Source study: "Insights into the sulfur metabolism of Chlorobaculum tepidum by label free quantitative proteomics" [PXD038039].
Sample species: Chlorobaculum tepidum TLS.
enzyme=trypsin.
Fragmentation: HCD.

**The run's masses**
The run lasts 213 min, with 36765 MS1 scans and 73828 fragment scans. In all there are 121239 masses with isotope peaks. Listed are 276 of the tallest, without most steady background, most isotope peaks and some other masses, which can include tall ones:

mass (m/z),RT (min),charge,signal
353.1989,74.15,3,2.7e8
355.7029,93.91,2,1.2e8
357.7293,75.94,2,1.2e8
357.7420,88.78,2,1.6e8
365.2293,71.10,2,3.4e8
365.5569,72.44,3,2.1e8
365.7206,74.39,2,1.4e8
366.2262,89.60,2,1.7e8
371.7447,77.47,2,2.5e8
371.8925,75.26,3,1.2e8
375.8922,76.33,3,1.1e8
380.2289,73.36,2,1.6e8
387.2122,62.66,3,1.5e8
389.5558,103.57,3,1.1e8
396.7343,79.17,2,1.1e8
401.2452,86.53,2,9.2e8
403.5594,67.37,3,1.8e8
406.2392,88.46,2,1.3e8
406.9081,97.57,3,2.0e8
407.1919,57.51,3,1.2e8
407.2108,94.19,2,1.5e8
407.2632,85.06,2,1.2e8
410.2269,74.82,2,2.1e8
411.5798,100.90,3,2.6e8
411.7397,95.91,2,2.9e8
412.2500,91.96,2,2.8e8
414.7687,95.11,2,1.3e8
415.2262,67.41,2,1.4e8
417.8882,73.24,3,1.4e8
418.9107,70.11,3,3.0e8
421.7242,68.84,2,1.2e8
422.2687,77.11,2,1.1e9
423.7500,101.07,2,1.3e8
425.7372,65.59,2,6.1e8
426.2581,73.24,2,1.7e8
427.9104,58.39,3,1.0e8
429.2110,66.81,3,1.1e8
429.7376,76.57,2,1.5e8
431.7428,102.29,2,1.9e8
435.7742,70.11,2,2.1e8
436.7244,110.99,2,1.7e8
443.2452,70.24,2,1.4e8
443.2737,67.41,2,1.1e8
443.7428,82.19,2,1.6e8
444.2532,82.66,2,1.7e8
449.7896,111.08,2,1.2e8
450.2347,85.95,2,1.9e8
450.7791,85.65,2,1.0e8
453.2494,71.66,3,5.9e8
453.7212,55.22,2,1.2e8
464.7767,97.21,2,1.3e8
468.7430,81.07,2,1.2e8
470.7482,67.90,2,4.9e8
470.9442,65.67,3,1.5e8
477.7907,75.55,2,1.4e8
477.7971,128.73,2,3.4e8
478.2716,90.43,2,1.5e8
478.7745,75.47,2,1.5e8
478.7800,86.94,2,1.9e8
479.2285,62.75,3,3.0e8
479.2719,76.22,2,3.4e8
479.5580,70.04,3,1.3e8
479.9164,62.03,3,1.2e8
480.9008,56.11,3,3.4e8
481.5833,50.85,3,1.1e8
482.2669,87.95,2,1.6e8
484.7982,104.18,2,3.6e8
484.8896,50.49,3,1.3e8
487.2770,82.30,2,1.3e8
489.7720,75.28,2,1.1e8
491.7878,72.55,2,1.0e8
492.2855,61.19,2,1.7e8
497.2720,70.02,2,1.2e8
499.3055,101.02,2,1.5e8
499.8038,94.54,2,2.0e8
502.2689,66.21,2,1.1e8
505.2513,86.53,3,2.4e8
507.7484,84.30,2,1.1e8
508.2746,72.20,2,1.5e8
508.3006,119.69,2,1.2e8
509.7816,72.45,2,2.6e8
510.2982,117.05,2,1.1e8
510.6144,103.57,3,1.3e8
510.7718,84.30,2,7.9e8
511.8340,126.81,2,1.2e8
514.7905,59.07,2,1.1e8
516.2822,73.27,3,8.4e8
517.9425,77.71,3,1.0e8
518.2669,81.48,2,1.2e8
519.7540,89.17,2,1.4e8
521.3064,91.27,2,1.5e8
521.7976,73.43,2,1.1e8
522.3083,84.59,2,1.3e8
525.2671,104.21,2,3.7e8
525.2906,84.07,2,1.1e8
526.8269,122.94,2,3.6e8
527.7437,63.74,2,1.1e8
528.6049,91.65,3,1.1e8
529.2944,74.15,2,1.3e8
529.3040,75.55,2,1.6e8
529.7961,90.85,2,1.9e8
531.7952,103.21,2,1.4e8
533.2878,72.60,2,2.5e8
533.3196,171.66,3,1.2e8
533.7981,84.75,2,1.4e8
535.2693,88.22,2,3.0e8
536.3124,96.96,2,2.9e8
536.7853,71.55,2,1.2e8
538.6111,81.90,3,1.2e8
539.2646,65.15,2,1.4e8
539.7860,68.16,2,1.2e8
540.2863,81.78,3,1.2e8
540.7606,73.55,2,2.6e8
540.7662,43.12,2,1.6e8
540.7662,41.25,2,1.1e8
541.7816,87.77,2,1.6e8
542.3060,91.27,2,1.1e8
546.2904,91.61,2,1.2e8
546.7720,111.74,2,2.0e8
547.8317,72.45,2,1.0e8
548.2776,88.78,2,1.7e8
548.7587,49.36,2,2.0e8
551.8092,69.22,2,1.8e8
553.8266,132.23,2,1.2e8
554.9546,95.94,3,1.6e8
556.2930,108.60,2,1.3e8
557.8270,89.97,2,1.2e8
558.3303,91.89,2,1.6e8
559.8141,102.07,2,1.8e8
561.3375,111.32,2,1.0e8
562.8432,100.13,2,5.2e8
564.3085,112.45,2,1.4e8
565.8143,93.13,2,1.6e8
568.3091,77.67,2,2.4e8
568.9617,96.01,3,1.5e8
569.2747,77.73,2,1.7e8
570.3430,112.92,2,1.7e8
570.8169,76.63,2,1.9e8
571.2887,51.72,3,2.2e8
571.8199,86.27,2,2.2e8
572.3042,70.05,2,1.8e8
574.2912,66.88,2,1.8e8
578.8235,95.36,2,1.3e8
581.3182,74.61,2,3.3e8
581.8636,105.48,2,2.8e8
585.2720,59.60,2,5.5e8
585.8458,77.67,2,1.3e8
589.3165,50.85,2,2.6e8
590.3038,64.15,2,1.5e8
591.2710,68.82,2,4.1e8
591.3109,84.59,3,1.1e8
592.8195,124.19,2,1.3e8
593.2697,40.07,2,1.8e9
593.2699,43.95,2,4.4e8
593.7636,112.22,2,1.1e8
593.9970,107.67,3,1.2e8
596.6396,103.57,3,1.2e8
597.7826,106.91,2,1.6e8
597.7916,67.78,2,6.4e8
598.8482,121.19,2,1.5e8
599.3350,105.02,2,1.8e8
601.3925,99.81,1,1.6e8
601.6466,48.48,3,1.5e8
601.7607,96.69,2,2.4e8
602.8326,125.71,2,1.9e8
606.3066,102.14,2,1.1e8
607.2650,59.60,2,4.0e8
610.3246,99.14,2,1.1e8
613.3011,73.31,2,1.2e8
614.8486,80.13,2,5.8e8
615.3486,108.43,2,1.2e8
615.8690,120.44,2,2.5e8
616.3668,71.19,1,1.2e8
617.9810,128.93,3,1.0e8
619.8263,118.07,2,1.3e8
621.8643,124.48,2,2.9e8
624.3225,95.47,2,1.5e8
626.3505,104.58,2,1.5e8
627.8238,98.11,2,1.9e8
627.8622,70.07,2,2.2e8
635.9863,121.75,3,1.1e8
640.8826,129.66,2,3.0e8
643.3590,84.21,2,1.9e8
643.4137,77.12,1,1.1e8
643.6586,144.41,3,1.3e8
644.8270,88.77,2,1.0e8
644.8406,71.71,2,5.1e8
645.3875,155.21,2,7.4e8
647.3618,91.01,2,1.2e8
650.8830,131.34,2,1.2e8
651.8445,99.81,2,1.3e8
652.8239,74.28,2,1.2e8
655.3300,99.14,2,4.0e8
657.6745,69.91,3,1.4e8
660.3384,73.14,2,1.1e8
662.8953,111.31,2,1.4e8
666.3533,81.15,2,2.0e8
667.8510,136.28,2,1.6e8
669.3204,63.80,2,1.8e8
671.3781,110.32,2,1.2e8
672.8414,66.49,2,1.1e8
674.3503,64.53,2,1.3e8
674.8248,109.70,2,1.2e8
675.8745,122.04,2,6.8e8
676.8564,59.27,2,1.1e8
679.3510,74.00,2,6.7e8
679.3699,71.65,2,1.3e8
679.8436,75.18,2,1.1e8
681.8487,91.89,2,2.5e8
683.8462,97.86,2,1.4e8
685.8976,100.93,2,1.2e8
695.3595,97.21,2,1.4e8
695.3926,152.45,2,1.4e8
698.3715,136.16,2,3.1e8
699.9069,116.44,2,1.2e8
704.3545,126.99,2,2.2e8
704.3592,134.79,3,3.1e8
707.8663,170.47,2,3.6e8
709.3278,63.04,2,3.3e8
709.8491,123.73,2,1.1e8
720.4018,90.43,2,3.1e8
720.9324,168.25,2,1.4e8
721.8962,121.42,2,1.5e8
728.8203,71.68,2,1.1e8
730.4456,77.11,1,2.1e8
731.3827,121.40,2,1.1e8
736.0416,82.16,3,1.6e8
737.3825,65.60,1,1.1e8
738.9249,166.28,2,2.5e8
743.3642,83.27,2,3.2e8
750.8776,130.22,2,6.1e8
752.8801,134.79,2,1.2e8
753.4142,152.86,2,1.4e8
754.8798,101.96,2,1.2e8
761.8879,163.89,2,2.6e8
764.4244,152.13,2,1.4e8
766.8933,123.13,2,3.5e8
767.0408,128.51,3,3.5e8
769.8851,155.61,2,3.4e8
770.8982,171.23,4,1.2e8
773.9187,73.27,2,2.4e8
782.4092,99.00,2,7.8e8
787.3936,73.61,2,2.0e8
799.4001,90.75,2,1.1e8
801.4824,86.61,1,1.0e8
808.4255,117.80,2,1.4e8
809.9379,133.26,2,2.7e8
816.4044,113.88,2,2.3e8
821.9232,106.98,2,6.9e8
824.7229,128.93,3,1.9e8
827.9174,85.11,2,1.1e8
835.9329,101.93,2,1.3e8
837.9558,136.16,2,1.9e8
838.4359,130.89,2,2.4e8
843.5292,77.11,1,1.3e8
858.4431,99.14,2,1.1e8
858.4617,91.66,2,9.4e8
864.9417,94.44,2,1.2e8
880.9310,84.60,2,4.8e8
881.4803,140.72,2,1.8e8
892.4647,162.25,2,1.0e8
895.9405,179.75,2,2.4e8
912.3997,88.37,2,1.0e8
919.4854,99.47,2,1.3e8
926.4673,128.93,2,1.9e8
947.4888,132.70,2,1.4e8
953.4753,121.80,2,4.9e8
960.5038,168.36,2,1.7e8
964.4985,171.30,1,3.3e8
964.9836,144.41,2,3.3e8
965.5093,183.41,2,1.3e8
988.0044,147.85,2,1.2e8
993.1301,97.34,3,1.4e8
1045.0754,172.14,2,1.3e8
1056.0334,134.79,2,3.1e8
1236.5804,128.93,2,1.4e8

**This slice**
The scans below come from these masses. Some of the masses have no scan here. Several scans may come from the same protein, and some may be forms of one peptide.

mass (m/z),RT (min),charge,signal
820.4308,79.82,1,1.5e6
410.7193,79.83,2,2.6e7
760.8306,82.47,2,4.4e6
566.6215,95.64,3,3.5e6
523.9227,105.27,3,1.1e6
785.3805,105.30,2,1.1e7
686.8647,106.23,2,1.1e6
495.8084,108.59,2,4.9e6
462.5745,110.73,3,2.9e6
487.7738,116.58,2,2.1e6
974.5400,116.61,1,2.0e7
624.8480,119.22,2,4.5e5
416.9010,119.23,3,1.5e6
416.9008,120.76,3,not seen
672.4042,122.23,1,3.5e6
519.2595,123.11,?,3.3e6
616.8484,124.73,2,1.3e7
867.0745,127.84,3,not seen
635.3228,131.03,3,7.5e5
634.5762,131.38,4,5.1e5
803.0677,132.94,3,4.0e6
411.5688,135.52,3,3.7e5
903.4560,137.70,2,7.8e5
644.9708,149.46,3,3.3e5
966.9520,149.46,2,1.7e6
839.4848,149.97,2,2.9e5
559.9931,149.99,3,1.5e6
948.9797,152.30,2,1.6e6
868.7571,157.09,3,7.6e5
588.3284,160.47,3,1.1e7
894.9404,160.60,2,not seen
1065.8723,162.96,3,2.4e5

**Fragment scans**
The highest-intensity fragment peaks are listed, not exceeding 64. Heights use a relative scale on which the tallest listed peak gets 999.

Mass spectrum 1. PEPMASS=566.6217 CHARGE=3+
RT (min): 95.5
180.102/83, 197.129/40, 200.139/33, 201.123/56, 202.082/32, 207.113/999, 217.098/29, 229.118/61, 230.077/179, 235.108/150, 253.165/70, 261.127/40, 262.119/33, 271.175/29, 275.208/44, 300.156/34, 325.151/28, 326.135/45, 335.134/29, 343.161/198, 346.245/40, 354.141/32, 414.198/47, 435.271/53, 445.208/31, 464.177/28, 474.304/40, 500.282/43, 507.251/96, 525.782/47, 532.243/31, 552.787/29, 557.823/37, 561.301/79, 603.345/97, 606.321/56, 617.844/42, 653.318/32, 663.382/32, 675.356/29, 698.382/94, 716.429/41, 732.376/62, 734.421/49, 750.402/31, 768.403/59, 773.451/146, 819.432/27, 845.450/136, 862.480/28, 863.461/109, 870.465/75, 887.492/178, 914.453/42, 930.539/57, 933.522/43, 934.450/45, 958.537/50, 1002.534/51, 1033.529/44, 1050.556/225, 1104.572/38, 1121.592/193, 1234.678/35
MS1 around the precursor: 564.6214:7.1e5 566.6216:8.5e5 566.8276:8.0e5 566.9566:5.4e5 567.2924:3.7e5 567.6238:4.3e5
Fragment annotation: 275.208 y2 +KK, 346.245 y3 +A, 474.304 y4 +Q, 603.345 y5 +E, 716.429 y6 +L, 773.451 y7 +G, 887.492 y8 +N, 1050.556 y9 +Y, 525.782 y9^2, 1121.592 y10 +A, 561.301 y10^2, 1234.678 y11 +L, 617.844 y11^2, 675.356 y12^2 +D, 732.376 y13^2 +N, 235.108 b2 +SF, 464.177 b4 +ND, 870.465 y8-NH3, 1033.529 y9-NH3, 1104.572 y10-NH3, 552.787 y10-NH3^2, 217.098 b2-H2O, 207.113 a2, 200.139 int AK, 201.123 int DL-CO, 202.082 int ND-CO, 229.118 int DL, 230.077 int ND, 262.119 int FN, 300.156 int DLA, 335.134 int YNG, 343.161 int NDL, 414.198 int NDLA
Match: SFNDLAYNGLEQAKK, firm, 99%

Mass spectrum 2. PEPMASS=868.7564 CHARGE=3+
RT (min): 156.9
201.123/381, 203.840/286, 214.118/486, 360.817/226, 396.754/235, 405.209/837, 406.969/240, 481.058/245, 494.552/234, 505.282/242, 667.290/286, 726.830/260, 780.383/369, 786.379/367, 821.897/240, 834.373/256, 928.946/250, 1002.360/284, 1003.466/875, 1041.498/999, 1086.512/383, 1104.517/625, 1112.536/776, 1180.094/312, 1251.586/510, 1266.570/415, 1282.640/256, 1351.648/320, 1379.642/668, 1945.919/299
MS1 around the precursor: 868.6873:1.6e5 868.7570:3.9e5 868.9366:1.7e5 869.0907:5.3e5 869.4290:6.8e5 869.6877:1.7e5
Fragment annotation: 405.209 y4, 780.383 y7 +FEV, 1041.498 y10 +GGF, 1112.536 y11 +A, 201.123 b2 +LS, 1003.466 b9, 1104.517 b10 +T, 1251.586 b11 +F, 1379.642 b12 +Q, 1086.512 b10-H2O, 1351.648 a12
Match: LSLSDRSEDTFQIAGGFFEVSGNK, good, 90%

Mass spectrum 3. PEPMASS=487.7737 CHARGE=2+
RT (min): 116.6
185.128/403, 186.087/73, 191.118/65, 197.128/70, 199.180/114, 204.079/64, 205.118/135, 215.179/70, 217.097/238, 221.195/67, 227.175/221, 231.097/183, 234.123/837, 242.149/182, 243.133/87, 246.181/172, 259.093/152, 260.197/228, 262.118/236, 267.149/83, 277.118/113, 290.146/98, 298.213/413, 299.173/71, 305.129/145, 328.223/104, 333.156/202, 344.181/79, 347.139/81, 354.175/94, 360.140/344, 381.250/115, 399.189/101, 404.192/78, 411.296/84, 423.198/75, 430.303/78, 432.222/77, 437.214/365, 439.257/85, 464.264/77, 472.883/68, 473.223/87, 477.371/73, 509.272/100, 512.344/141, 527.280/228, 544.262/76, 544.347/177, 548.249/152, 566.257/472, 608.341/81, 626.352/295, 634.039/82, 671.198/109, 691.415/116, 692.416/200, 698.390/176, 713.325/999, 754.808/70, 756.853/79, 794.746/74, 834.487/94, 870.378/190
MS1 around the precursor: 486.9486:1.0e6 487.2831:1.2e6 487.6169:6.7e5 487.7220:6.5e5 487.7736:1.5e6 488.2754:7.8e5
Fragment annotation: 205.118 y2 +VS, 185.128 b2 +AI, 298.213 b3 +L, 411.296 b4 +L, 512.344 b5 +T
Match: AILLTEEVS, good, 90%
Likely interfering peptide: KPVDSVAAFNAIVK (3+), giving 246.181 y2, 430.303 y4, 527.280 b5, 544.347 y5, 626.352 b6, 691.415 y6

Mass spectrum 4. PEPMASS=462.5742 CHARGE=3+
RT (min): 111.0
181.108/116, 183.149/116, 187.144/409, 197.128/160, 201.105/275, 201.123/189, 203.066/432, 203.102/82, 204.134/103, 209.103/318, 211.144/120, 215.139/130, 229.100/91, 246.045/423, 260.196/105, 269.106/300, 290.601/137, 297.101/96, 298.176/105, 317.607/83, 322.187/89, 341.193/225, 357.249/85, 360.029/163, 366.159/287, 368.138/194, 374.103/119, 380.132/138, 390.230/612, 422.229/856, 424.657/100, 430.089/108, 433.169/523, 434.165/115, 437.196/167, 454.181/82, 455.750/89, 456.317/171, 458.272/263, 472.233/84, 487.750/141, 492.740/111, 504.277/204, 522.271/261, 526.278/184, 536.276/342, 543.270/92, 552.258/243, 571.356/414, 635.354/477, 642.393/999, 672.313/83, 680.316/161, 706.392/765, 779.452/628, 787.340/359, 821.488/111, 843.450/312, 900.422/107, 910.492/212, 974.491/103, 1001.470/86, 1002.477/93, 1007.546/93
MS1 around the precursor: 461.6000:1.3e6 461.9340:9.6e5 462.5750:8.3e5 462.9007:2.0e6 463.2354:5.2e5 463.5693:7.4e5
Fragment annotation: 204.134 y2 +GK, 341.193 y3 +H, 472.233 y4 +M, 543.270 y5 +A, 672.313 y6 +E, 787.340 y7 +D, 900.422 y8 +I, 1001.470 y9 +T, 843.450 b8, 1002.477 y9 isotope
Match: AVLTTIDEAMHGK, good, 90%
Likely interfering peptide: SDIPMHALSM[Oxidation]LR (3+), giving 203.066 b2, 522.271 y4, 635.354 y5, 706.392 y6, 974.491 y8

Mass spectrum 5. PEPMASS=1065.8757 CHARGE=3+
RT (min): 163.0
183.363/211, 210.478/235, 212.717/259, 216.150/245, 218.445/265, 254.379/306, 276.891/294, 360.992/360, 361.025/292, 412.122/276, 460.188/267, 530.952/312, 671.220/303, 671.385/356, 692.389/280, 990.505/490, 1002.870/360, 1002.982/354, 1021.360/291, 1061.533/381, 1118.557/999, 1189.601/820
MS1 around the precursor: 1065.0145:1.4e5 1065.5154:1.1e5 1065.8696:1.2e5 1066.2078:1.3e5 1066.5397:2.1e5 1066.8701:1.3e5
Fragment annotation: 990.505 y10, 1061.533 y11 +A, 1118.557 y12 +G, 1189.601 y13 +A
Match: GKEIALGQYSQGADIIYQAAGASGMGVIEAAR, tentative, 60%

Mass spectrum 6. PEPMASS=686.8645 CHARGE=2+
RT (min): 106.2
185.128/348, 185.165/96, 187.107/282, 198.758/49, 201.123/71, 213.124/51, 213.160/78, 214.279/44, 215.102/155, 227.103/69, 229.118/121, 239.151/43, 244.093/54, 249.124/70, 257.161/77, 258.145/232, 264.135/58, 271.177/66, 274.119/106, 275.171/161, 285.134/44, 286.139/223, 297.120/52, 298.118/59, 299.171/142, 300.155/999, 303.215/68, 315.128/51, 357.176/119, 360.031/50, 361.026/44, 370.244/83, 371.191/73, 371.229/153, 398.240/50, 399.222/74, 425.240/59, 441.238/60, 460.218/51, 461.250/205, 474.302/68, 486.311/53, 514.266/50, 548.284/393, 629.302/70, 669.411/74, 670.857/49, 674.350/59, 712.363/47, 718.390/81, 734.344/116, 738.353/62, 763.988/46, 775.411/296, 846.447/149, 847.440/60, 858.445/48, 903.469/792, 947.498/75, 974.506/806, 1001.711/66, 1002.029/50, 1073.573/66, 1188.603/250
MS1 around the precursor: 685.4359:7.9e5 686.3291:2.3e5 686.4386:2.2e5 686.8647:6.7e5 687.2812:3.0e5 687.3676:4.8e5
Fragment annotation: 275.171 y2 +QK, 461.250 y3 +W, 548.284 y4 +S, 718.390 y6 +GI, 775.411 y7 +G, 846.447 y8 +A, 903.469 y9 +G, 974.506 y10 +A, 1073.573 y11 +V, 1188.603 y12 +D, 185.128 b2 +AI, 300.155 b3 +D, 399.222 b4 +V, 712.363 b9, 257.161 y2-H2O, 258.145 y2-NH3, 371.229 a4, 187.107 int DV-CO, 201.123 int IS, 215.102 int DV, 229.118 int ID, 274.119 int SW, 286.139 int DVA, 299.171 int VAGA
Match: AIDVAGAGGISWQK, firm, 99%

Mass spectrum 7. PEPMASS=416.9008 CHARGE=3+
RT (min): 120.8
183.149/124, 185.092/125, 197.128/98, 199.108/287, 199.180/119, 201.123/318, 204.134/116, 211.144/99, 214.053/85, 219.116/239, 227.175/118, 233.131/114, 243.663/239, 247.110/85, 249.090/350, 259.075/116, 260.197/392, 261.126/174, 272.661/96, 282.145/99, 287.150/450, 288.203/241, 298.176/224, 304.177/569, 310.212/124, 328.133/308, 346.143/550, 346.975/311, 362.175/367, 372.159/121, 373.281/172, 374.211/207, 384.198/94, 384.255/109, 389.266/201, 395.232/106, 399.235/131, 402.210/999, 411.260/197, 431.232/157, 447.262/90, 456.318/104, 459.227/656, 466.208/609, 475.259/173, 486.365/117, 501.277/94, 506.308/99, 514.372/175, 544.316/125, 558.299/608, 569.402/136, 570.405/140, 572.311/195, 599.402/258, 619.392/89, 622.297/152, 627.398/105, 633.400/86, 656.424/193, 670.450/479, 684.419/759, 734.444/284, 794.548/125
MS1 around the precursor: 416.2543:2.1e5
Fragment annotation: 466.208 y4, 622.297 y6 +GV, 304.177 b2 +FR, 627.398 b5 +IPL, 684.419 b6 +G, 402.210 y4-CH4SO, 501.277 y5-CH4SO, 558.299 y6-CH4SO, 287.150 b2-NH3, 389.266 a3, 599.402 a5, 656.424 a6
Match: FRIPLGVGSM[Oxidation]R, good, 90%

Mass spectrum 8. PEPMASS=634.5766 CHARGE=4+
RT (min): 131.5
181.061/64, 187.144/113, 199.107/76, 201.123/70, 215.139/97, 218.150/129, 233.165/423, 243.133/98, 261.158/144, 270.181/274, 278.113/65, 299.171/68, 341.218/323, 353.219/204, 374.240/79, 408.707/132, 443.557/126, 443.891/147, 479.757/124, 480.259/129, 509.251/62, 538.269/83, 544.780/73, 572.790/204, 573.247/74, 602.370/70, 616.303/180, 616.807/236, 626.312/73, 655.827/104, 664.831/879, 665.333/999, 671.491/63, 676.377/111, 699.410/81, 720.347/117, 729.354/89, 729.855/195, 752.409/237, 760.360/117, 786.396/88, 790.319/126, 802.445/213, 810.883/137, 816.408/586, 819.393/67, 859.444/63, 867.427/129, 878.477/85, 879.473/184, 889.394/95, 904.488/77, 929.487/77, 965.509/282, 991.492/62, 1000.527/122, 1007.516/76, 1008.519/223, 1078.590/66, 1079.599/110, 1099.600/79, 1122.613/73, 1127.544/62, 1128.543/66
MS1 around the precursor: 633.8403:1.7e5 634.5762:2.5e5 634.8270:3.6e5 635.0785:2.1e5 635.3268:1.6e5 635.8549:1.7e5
Fragment annotation: 479.757 y9^2, 572.790 y11^2 +GE, 616.303 y12^2 +S, 664.831 y13^2 +P, 443.557 y13^3, 729.354 y14^2 +E, 867.427 y16^2 +YI, 802.445 b7, 965.509 b8 +Y, 1078.590 b9 +I, 1127.544 y11-NH3, 655.827 y13-H2O^2, 720.347 y14-H2O^2, 299.171 int GIQ, 443.891 y13^3 isotope, 480.259 y9^2 isotope, 616.807 y12^2 isotope, 665.333 y13^2 isotope, 1128.543 y11-NH3 isotope
Match: KLGIQFDYIEPSGEGADREAALR, good, 90%

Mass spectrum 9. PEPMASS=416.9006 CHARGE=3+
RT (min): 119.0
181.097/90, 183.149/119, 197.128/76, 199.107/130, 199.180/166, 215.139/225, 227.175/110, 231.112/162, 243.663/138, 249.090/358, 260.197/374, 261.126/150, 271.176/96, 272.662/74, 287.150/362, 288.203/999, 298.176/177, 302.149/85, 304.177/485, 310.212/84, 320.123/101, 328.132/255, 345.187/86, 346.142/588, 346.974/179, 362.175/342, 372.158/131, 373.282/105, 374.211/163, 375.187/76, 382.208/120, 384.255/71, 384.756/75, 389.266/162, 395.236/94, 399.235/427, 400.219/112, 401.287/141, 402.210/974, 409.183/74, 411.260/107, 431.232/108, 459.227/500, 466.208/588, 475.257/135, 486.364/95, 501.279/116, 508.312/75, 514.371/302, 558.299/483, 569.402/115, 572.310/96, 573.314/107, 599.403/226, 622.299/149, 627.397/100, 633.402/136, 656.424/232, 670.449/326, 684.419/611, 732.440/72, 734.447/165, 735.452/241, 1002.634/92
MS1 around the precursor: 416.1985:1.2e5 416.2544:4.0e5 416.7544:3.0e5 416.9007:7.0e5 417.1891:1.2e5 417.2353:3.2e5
The same precursor as scan 7, but 2 min earlier. Shared peaks include scan 7's b2, b5, b6, y4 and y6.
Fragment annotation: 409.183 y3 +SM[Oxidation]R, 466.208 y4 +G, 622.299 y6 +GV, 304.177 b2 +FR, 627.397 b5 +IPL, 684.419 b6 +G, 345.187 y3-CH4SO, 402.210 y4-CH4SO, 501.279 y5-CH4SO, 558.299 y6-CH4SO, 287.150 b2-NH3, 389.266 a3, 599.403 a5, 656.424 a6
Match: FRIPLGVGSM[Oxidation]R, firm, 99%

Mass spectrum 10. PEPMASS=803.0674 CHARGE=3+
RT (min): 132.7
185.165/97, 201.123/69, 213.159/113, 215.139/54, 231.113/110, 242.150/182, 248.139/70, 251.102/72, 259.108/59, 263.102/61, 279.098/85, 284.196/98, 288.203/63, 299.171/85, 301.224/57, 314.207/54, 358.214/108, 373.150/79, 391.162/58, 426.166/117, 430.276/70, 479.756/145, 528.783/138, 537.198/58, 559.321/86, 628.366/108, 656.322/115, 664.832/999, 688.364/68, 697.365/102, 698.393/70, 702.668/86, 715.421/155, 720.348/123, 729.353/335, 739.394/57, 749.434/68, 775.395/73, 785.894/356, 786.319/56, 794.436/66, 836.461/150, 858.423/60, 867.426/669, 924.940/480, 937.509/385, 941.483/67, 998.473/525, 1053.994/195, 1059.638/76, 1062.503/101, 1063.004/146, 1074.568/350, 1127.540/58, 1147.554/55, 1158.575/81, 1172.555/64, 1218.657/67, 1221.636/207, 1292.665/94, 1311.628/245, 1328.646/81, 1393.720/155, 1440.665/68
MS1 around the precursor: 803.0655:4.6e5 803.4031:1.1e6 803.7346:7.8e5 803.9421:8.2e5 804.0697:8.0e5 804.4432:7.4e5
Relative to scan 8, this peptide measures about 128.10 Da lighter. Shared peaks include that scan's y9^2, y13^2, y14^2 and y16^2.
Fragment annotation: 288.203 y2 +LR, 430.276 y4 +AA, 715.421 y6 +RE, 358.214 y6^2, 479.756 y9^2 +GAD, 1328.646 y13, 664.832 y13^2, 729.353 y14^2 +E, 785.894 y15^2 +I, 867.426 y16^2 +Y, 998.473 y18^2 +FD, 1062.503 y19^2 +Q, 1147.554 y21^2 +GI, 284.196 b3 +LGI, 559.321 b5 +QF, 924.940 b17^2, 698.393 y6-NH3, 941.483 y9-NH3, 1127.540 y11-NH3, 1311.628 y13-NH3, 656.322 y13-NH3^2, 1440.665 y14-NH3, 720.348 y14-H2O^2, 858.423 y16-H2O^2, 1053.994 y19-NH3^2, 1158.575 b10-H2O, 242.150 int IQ, 251.102 int DY-CO, 263.102 int FD, 279.098 int DY, 299.171 int GIQ, 391.162 int QFD, 426.166 int FDY, 1063.004 y19^2 isotope
Match: LGIQFDYIEPSGEGADREAALR, firm, 99%

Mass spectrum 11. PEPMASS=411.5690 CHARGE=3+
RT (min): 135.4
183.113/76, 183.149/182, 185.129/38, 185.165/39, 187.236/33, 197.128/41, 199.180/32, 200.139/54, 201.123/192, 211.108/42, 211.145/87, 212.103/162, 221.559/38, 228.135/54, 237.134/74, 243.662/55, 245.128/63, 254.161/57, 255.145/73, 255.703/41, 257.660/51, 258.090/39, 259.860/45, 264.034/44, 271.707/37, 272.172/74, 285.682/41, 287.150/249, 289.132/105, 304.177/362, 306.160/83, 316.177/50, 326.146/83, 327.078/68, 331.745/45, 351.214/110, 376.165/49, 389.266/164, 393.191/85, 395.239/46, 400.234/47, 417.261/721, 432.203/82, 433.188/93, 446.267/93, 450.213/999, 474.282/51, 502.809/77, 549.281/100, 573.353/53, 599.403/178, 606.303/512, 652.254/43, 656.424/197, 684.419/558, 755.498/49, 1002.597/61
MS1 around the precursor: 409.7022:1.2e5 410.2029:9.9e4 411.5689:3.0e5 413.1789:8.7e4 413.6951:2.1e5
Relative to scan 9, the neutral mass is about 15.99 Da lighter. Shared peaks include scan 9's b2 and b6. Moved by the same mass: that scan's y3 to 393.191, y4 to 450.213, y6 to 606.303.
Fragment annotation: 306.160 y2 +MR, 393.191 y3 +S, 450.213 y4 +G, 549.281 y5 +V, 606.303 y6 +G, 304.177 b2 +FR, 417.261 b3 +I, 257.660 b4^2 +P, 684.419 b6 +LG, 289.132 y2-NH3, 376.165 y3-NH3, 432.203 y4-H2O, 433.188 y4-NH3, 287.150 b2-NH3, 400.234 b3-NH3, 389.266 a3, 656.424 a6, 183.149 int IP-CO, 211.145 int IP
Match: FRIPLGVGSMR, firm, 99%

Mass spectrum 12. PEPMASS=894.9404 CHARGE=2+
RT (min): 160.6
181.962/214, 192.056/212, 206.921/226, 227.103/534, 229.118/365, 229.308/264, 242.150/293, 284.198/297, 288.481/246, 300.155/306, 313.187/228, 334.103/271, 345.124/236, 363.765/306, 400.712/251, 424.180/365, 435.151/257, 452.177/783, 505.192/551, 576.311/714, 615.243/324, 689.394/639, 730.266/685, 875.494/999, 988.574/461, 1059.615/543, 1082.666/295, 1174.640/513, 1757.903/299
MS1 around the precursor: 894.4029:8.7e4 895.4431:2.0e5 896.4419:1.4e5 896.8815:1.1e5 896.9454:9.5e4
Fragment annotation: 576.311 y6, 689.394 y7 +I, 875.494 y9 +SV, 988.574 y10 +L, 1059.615 y11 +A, 1174.640 y12 +D, 452.177 b4, 615.243 b5 +Y, 730.266 b6 +D, 435.151 b4-NH3, 424.180 a4, 227.103 int PE, 300.155 int DAL, 505.192 int PEYD
Match: [Gln->pyro-Glu]-QNPEYDALSVISSGGIR, good, 90%

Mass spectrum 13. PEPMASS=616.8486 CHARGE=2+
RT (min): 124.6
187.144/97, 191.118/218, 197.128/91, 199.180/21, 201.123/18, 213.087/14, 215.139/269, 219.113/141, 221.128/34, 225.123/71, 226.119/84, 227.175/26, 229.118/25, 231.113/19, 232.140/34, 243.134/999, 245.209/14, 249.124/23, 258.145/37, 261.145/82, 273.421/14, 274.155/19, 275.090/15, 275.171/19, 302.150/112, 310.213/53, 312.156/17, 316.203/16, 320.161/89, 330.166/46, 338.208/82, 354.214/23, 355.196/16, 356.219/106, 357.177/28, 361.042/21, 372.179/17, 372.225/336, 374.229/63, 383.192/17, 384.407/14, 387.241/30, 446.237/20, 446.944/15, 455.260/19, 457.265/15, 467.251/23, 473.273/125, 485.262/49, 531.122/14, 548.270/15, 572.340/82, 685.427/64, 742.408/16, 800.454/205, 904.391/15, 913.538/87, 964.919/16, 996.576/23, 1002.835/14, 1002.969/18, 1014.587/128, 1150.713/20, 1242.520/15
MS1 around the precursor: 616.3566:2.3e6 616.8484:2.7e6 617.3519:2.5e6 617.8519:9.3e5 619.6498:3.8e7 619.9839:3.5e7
Fragment annotation: 275.171 y2 +QK, 372.225 y3 +P, 473.273 y4 +T, 572.340 y5 +V, 685.427 y6 +I, 800.454 y7 +D, 913.538 y8 +L, 1014.587 y9 +T, 219.113 b2 +AF, 320.161 b3 +T, 548.270 b5 +LD, 258.145 y2-NH3, 354.214 y3-H2O, 355.196 y3-NH3, 455.260 y4-H2O, 996.576 y9-H2O, 302.150 b3-H2O, 742.408 b7-H2O, 191.118 a2, 312.156 int TLD-H2O, 330.166 int TLD
Match: AFTLDIVTPQK, firm, 99%

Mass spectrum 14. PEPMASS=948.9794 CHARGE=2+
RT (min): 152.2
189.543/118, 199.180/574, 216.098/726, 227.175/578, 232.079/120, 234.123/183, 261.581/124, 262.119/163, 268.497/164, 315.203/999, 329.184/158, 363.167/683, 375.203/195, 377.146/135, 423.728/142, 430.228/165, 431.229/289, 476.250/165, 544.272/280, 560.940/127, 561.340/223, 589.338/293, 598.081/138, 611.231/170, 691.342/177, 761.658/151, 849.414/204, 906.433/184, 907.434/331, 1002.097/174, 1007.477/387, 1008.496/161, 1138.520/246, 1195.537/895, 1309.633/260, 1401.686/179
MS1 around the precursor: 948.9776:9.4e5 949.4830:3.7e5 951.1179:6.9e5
Fragment annotation: 315.203 y3 +PAK, 430.228 y4 +D, 544.272 y5 +N, 691.342 y6 +F, 849.414 y8 +SA, 906.433 y9 +G, 1007.477 y10 +T, 1138.520 y11 +M, 1195.537 y12 +G, 227.175 b2 +LI, 589.338 b5 +TNF, 199.180 a2, 561.340 a5, 216.098 int TN, 234.123 int NF-CO, 262.119 int NF, 329.184 int ITN, 363.167 int TNF, 375.203 int NFI, 377.146 int FND, 476.250 int ITNF
Match: LITNFIGMTGSAFNDPAK, firm, 99%

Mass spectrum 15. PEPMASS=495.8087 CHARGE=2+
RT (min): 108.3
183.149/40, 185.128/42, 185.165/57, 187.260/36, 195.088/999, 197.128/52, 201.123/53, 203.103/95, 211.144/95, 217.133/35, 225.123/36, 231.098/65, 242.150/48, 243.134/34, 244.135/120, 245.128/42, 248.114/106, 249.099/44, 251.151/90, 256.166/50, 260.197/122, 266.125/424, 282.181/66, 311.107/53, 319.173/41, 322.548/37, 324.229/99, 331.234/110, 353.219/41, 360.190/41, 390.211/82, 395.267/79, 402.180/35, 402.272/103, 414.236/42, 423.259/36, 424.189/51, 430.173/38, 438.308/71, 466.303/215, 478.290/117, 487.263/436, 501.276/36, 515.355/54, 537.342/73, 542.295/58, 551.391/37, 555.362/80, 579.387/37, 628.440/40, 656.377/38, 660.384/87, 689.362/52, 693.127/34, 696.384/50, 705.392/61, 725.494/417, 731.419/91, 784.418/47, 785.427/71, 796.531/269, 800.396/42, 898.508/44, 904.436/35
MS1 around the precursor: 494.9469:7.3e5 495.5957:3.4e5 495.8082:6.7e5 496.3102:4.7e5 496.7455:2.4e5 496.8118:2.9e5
Fragment annotation: 260.197 y2 +LK, 331.234 y3 +A, 402.272 y4 +A, 515.355 y5 +L, 628.440 y6 +L, 725.494 y7 +P, 796.531 y8 +A, 195.088 b2 +GH, 266.125 b3 +A, 660.384 b7, 731.419 b8 +A, 248.114 b3-H2O, 183.149 int PL-CO, 185.128 int LA, 211.144 int PL, 256.166 int LAA, 282.181 int APL, 324.229 int PLL, 395.267 int APLL, 466.303 int PLLAA, 579.387 int PLLAAL
Match: GHAPLLAALK, firm, 99%
Likely interfering peptide: DGKLQIELVPASGR (3+), giving 319.173 y3, 390.211 y4, 414.236 b4, 487.263 y5, 542.295 b5, 784.418 b7

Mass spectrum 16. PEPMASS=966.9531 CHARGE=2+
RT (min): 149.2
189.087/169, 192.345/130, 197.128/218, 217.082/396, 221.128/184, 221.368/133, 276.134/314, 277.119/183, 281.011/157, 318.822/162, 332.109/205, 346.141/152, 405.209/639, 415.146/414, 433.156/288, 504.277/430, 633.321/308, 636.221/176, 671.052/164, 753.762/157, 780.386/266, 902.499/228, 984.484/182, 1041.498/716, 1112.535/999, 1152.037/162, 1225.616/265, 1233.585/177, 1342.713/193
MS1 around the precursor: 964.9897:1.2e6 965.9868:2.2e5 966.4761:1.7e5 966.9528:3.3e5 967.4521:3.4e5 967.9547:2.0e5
Against scan 2, the neutral mass is about 671.36 Da lighter. The peaks in common include that scan's y4, y7, y10 and y11. Shifted by that mass: that scan's b9 to 332.109 (b3 here), b10 to 433.156 (b4 here).
Fragment annotation: 405.209 y4, 504.277 y5 +V, 633.321 y6 +E, 780.386 y7 +F, 984.484 y9 +GF, 1041.498 y10 +G, 1112.535 y11 +A, 1225.616 y12 +I, 217.082 b2 +SE, 332.109 b3 +D, 433.156 b4 +T, 415.146 b4-H2O, 189.087 a2, 276.134 int FQ, 277.119 int FE
Match: SEDTFQIAGGFFEVSGNK, firm, 99%

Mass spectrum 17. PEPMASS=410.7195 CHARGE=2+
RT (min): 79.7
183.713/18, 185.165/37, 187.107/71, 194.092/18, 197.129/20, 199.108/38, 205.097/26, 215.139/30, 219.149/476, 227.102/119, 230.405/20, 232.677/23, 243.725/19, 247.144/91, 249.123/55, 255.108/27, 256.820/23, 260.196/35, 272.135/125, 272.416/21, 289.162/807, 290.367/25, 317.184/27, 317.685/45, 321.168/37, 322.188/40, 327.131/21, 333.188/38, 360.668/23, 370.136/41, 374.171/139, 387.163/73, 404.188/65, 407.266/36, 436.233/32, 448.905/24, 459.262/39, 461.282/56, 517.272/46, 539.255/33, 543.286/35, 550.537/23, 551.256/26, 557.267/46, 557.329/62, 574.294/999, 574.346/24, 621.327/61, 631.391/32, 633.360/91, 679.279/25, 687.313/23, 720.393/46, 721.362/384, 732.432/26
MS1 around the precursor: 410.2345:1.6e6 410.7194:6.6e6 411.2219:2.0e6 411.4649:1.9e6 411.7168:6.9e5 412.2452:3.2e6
Fragment annotation: 289.162 y2 +NR, 404.188 y3 +D, 517.272 y4 +L, 574.294 y5 +G, 721.362 y6 +F, 247.144 b2 +VF, 272.135 y2-NH3, 387.163 y3-NH3, 557.267 y5-NH3, 219.149 a2, 205.097 int FG
Match: VFGLDNR, firm, 99%

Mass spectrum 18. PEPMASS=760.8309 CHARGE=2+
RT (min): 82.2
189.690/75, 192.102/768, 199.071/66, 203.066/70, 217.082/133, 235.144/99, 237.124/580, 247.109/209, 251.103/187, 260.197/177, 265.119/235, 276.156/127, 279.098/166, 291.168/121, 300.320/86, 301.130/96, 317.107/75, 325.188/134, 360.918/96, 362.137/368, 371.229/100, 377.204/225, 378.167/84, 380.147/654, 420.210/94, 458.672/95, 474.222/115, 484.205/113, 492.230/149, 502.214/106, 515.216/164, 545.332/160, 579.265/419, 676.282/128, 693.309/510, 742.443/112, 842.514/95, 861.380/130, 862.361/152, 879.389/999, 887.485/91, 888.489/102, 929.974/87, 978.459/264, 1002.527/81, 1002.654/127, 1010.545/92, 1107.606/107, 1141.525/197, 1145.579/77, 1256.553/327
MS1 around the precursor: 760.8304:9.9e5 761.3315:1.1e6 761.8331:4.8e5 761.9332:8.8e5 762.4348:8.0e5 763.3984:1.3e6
Fragment annotation: 276.156 y2 +EK, 377.204 y3 +T, 492.230 y4 +D, 579.265 y5 +S, 693.309 y6 +N, 879.389 y7 +W, 978.459 y8 +V, 1141.525 y9 +Y, 1256.553 y10 +D, 265.119 b2 +YT, 380.147 b3 +D, 474.222 y4-H2O, 676.282 y6-NH3, 861.380 y7-H2O, 862.361 y7-NH3, 247.109 b2-H2O, 362.137 b3-H2O, 237.124 a2, 199.071 int TD-H2O, 203.066 int SD, 217.082 int TD, 251.103 int DY-CO, 279.098 int DY, 301.130 int WN, 378.167 int DYV
Match: YTDYVWNSDTEK, firm, 99%

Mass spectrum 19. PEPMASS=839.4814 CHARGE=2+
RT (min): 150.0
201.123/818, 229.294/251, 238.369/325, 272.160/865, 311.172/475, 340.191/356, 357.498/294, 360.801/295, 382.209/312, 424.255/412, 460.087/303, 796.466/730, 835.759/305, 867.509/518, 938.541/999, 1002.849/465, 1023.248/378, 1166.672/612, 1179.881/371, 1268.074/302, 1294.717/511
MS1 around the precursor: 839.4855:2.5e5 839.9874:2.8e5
Fragment annotation: 796.466 y7, 867.509 y8 +A, 938.541 y9 +A, 201.123 b2 +SI, 272.160 b3 +A, 424.255 b5-H2O
Match: SIALGANIAASAQHLLK, good, 90%

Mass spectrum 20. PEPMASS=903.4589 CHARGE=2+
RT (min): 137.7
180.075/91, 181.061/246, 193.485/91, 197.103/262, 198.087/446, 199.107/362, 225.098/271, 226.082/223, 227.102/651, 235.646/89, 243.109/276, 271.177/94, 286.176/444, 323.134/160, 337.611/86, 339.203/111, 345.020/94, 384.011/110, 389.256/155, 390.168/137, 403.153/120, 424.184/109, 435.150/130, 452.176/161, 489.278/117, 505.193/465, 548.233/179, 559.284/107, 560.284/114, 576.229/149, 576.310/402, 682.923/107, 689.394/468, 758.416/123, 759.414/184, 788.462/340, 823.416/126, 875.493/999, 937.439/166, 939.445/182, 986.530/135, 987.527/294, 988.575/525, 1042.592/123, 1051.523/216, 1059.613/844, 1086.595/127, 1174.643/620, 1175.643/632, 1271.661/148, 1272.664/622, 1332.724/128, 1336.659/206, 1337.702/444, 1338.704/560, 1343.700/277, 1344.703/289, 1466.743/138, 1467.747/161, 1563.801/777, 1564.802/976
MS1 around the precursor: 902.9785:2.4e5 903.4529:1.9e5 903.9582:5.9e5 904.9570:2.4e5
Relative to scan 12, the neutral mass is about 17.04 Da heavier. The peaks in common include scan 12's y6, y7, y9, y10, y11 and y12.
Fragment annotation: 489.278 y5, 576.310 y6 +S, 689.394 y7 +I, 788.462 y8 +V, 875.493 y9 +S, 988.575 y10 +L, 1059.613 y11 +A, 1174.643 y12 +D, 1337.702 y13 +Y, 1466.743 y14 +E, 1563.801 y15 +P, 243.109 b2 +QN, 271.177 y2-NH3, 559.284 y6-NH3, 1042.592 y11-NH3, 225.098 b2-H2O, 226.082 b2-NH3, 323.134 b3-NH3, 452.176 b4-NH3, 199.107 int PE-CO, 227.102 int PE, 390.168 int PEY, 505.193 int PEYD, 576.229 int PEYDA, 1175.643 y12 isotope, 1338.704 y13 isotope, 1467.747 y14 isotope, 1564.802 y15 isotope
Match: QNPEYDALSVISSGGIR, firm, 99%

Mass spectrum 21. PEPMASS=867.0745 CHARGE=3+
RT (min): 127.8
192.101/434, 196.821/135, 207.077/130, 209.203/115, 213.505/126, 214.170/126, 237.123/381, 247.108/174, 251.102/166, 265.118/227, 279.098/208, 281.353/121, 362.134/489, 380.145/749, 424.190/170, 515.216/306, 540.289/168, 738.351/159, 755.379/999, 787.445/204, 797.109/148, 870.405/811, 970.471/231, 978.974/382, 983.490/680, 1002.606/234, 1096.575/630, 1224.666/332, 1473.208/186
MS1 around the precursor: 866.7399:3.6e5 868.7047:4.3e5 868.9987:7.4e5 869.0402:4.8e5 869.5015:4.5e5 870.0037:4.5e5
Fragment annotation: 540.289 y4, 755.379 y6 +QS, 870.405 y7 +D, 983.490 y8 +I, 1096.575 y9 +L, 1224.666 y10 +K, 978.974 y16^2, 265.118 b2 +YT, 380.145 b3 +D, 424.190 y3-NH3, 738.351 y6-NH3, 247.108 b2-H2O, 362.134 b3-H2O, 237.123 a2, 251.102 int DY-CO, 279.098 int DY
Match: YTDYVWNSDTEKLIDQSVHER at M+1, good, 90%

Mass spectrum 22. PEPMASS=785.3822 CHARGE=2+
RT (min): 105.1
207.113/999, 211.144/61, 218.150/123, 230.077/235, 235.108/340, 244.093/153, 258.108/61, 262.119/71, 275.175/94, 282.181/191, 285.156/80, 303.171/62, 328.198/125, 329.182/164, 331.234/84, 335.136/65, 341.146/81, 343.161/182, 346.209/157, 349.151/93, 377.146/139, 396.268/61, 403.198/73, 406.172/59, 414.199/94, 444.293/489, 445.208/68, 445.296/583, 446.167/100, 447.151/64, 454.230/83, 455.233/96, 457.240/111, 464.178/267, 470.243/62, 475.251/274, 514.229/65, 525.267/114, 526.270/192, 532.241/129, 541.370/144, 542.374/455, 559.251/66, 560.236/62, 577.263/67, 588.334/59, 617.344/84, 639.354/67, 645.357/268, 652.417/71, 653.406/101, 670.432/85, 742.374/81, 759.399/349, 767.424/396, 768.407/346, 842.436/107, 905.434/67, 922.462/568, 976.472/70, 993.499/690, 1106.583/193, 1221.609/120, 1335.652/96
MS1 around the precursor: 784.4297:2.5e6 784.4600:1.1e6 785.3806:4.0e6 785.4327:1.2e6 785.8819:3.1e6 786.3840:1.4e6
Against scan 1, this peptide measures about 128.09 Da lighter. The peaks in common include scan 1's b2 and b4. Shifted by that mass: scan 1's y3 to 218.150 (y2 here), y4 to 346.209 (y3 here), y5 to 475.251 (y4 here), y6 to 588.334 (y5 here), y7 to 645.357 (y6 here).
Fragment annotation: 218.150 y2 +AK, 346.209 y3 +Q, 475.251 y4 +E, 588.334 y5 +L, 645.357 y6 +G, 759.399 y7 +N, 922.462 y8 +Y, 993.499 y9 +A, 1106.583 y10 +L, 1221.609 y11 +D, 1335.652 y12 +N, 235.108 b2 +SF, 349.151 b3 +N, 464.178 b4 +D, 577.263 b5 +L, 328.198 y3-H2O, 329.182 y3-NH3, 457.240 y4-H2O, 742.374 y7-NH3, 905.434 y8-NH3, 976.472 y9-NH3, 446.167 b4-H2O, 447.151 b4-NH3, 559.251 b5-H2O, 560.236 b5-NH3, 207.113 a2, 230.077 int ND, 258.108 int EQ, 262.119 int FN, 285.156 int NGL, 335.136 int YNG, 343.161 int NDL, 377.146 int FND, 406.172 int AYNG, 414.199 int NDLA
Match: SFNDLAYNGLEQAK, firm, 99%

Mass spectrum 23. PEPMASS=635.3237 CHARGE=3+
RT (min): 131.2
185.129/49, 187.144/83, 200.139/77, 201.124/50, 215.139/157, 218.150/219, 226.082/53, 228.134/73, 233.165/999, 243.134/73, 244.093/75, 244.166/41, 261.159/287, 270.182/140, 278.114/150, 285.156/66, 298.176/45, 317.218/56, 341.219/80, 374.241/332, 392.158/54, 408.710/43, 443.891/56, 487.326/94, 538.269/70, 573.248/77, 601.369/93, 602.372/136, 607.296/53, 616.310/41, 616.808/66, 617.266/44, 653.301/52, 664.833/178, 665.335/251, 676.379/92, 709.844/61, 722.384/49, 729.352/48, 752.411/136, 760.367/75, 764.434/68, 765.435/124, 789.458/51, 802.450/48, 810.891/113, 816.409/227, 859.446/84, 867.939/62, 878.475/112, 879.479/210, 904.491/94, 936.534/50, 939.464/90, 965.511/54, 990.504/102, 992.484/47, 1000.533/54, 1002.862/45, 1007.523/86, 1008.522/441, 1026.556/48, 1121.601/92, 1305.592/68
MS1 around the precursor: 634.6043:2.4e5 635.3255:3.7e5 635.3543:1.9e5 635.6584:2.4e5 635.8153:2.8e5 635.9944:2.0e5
Relative to scan 4, the neutral mass is about 518.25 Da heavier. Shifted by that mass: that scan's y2 to 722.384 (y7 here), y3 to 859.446 (y8 here), y7 to 1305.592 (y12 here).
Fragment annotation: 261.159 y3 +GGK, 722.384 y7, 859.446 y8 +H, 1305.592 y12, 653.301 y12^2, 709.844 y13^2 +I, 760.367 y14^2 +T, 810.891 y15^2 +T
Match: AVLTTIDEAMHGKFEGGK, good, 90%

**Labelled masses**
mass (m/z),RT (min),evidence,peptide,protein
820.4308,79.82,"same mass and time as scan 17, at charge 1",VFGLDNR,bmpA
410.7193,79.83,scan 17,VFGLDNR,bmpA
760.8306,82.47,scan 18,YTDYVWNSDTEK,bmpA
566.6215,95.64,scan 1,SFNDLAYNGLEQAKK,bmpA
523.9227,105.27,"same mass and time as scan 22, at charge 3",SFNDLAYNGLEQAK,bmpA
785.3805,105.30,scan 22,SFNDLAYNGLEQAK,bmpA
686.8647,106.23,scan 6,AIDVAGAGGISWQK,fni
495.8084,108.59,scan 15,GHAPLLAALK,atpC
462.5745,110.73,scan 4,AVLTTIDEAMHGK,bmpA
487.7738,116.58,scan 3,AILLTEEVS,atpC
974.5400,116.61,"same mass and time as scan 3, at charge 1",AILLTEEVS,atpC
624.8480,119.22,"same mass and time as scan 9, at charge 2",FRIPLGVGSM[Oxidation]R,fni
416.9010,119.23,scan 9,FRIPLGVGSM[Oxidation]R,fni
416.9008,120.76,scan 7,FRIPLGVGSM[Oxidation]R,fni
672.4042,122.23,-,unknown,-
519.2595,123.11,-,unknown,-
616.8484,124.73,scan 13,AFTLDIVTPQK,atpC
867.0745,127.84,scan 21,YTDYVWNSDTEKLIDQSVHER at M+1,bmpA
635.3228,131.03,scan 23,AVLTTIDEAMHGKFEGGK,bmpA
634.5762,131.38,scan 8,KLGIQFDYIEPSGEGADREAALR,bmpA
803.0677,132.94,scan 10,LGIQFDYIEPSGEGADREAALR,bmpA
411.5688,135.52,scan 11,FRIPLGVGSMR,fni
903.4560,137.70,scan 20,QNPEYDALSVISSGGIR,fni
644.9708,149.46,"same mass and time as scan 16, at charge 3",SEDTFQIAGGFFEVSGNK,atpC
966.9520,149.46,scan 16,SEDTFQIAGGFFEVSGNK,atpC
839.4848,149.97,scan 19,SIALGANIAASAQHLLK,fni
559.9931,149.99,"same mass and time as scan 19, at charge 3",SIALGANIAASAQHLLK,fni
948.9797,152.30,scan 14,LITNFIGMTGSAFNDPAK,bmpA
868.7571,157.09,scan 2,LSLSDRSEDTFQIAGGFFEVSGNK,atpC
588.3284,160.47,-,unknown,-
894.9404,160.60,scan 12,[Gln->pyro-Glu]-QNPEYDALSVISSGGIR,fni
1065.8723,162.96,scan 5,GKEIALGQYSQGADIIYQAAGASGMGVIEAAR (uncertain),"bmpA, if the peptide is right"

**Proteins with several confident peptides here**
- Scans 1, 4, 8, 10, 14, 17, 18, 21, 22 and 23: 10 peptides of Basic membrane protein A (bmpA, Q8KDL1). These scans cover residues 56-93, 202-219, 283-300 and 303-330 of its 347 residues. Scan 5 may belong here too.
- Scans 2, 3, 13, 15 and 16: 5 peptides of ATP synthase epsilon chain (atpC, Q8KAC8). These scans cover residues 7-17, 41-50 and 56-88 of its 88 residues.
- Scans 6, 7, 9, 11, 12, 19 and 20: 4 peptides of Isopentenyl-diphosphate delta-isomerase (fni, Q8KFR5). These scans cover residues 93-103, 218-231, 275-291 and 299-315 of its 357 residues.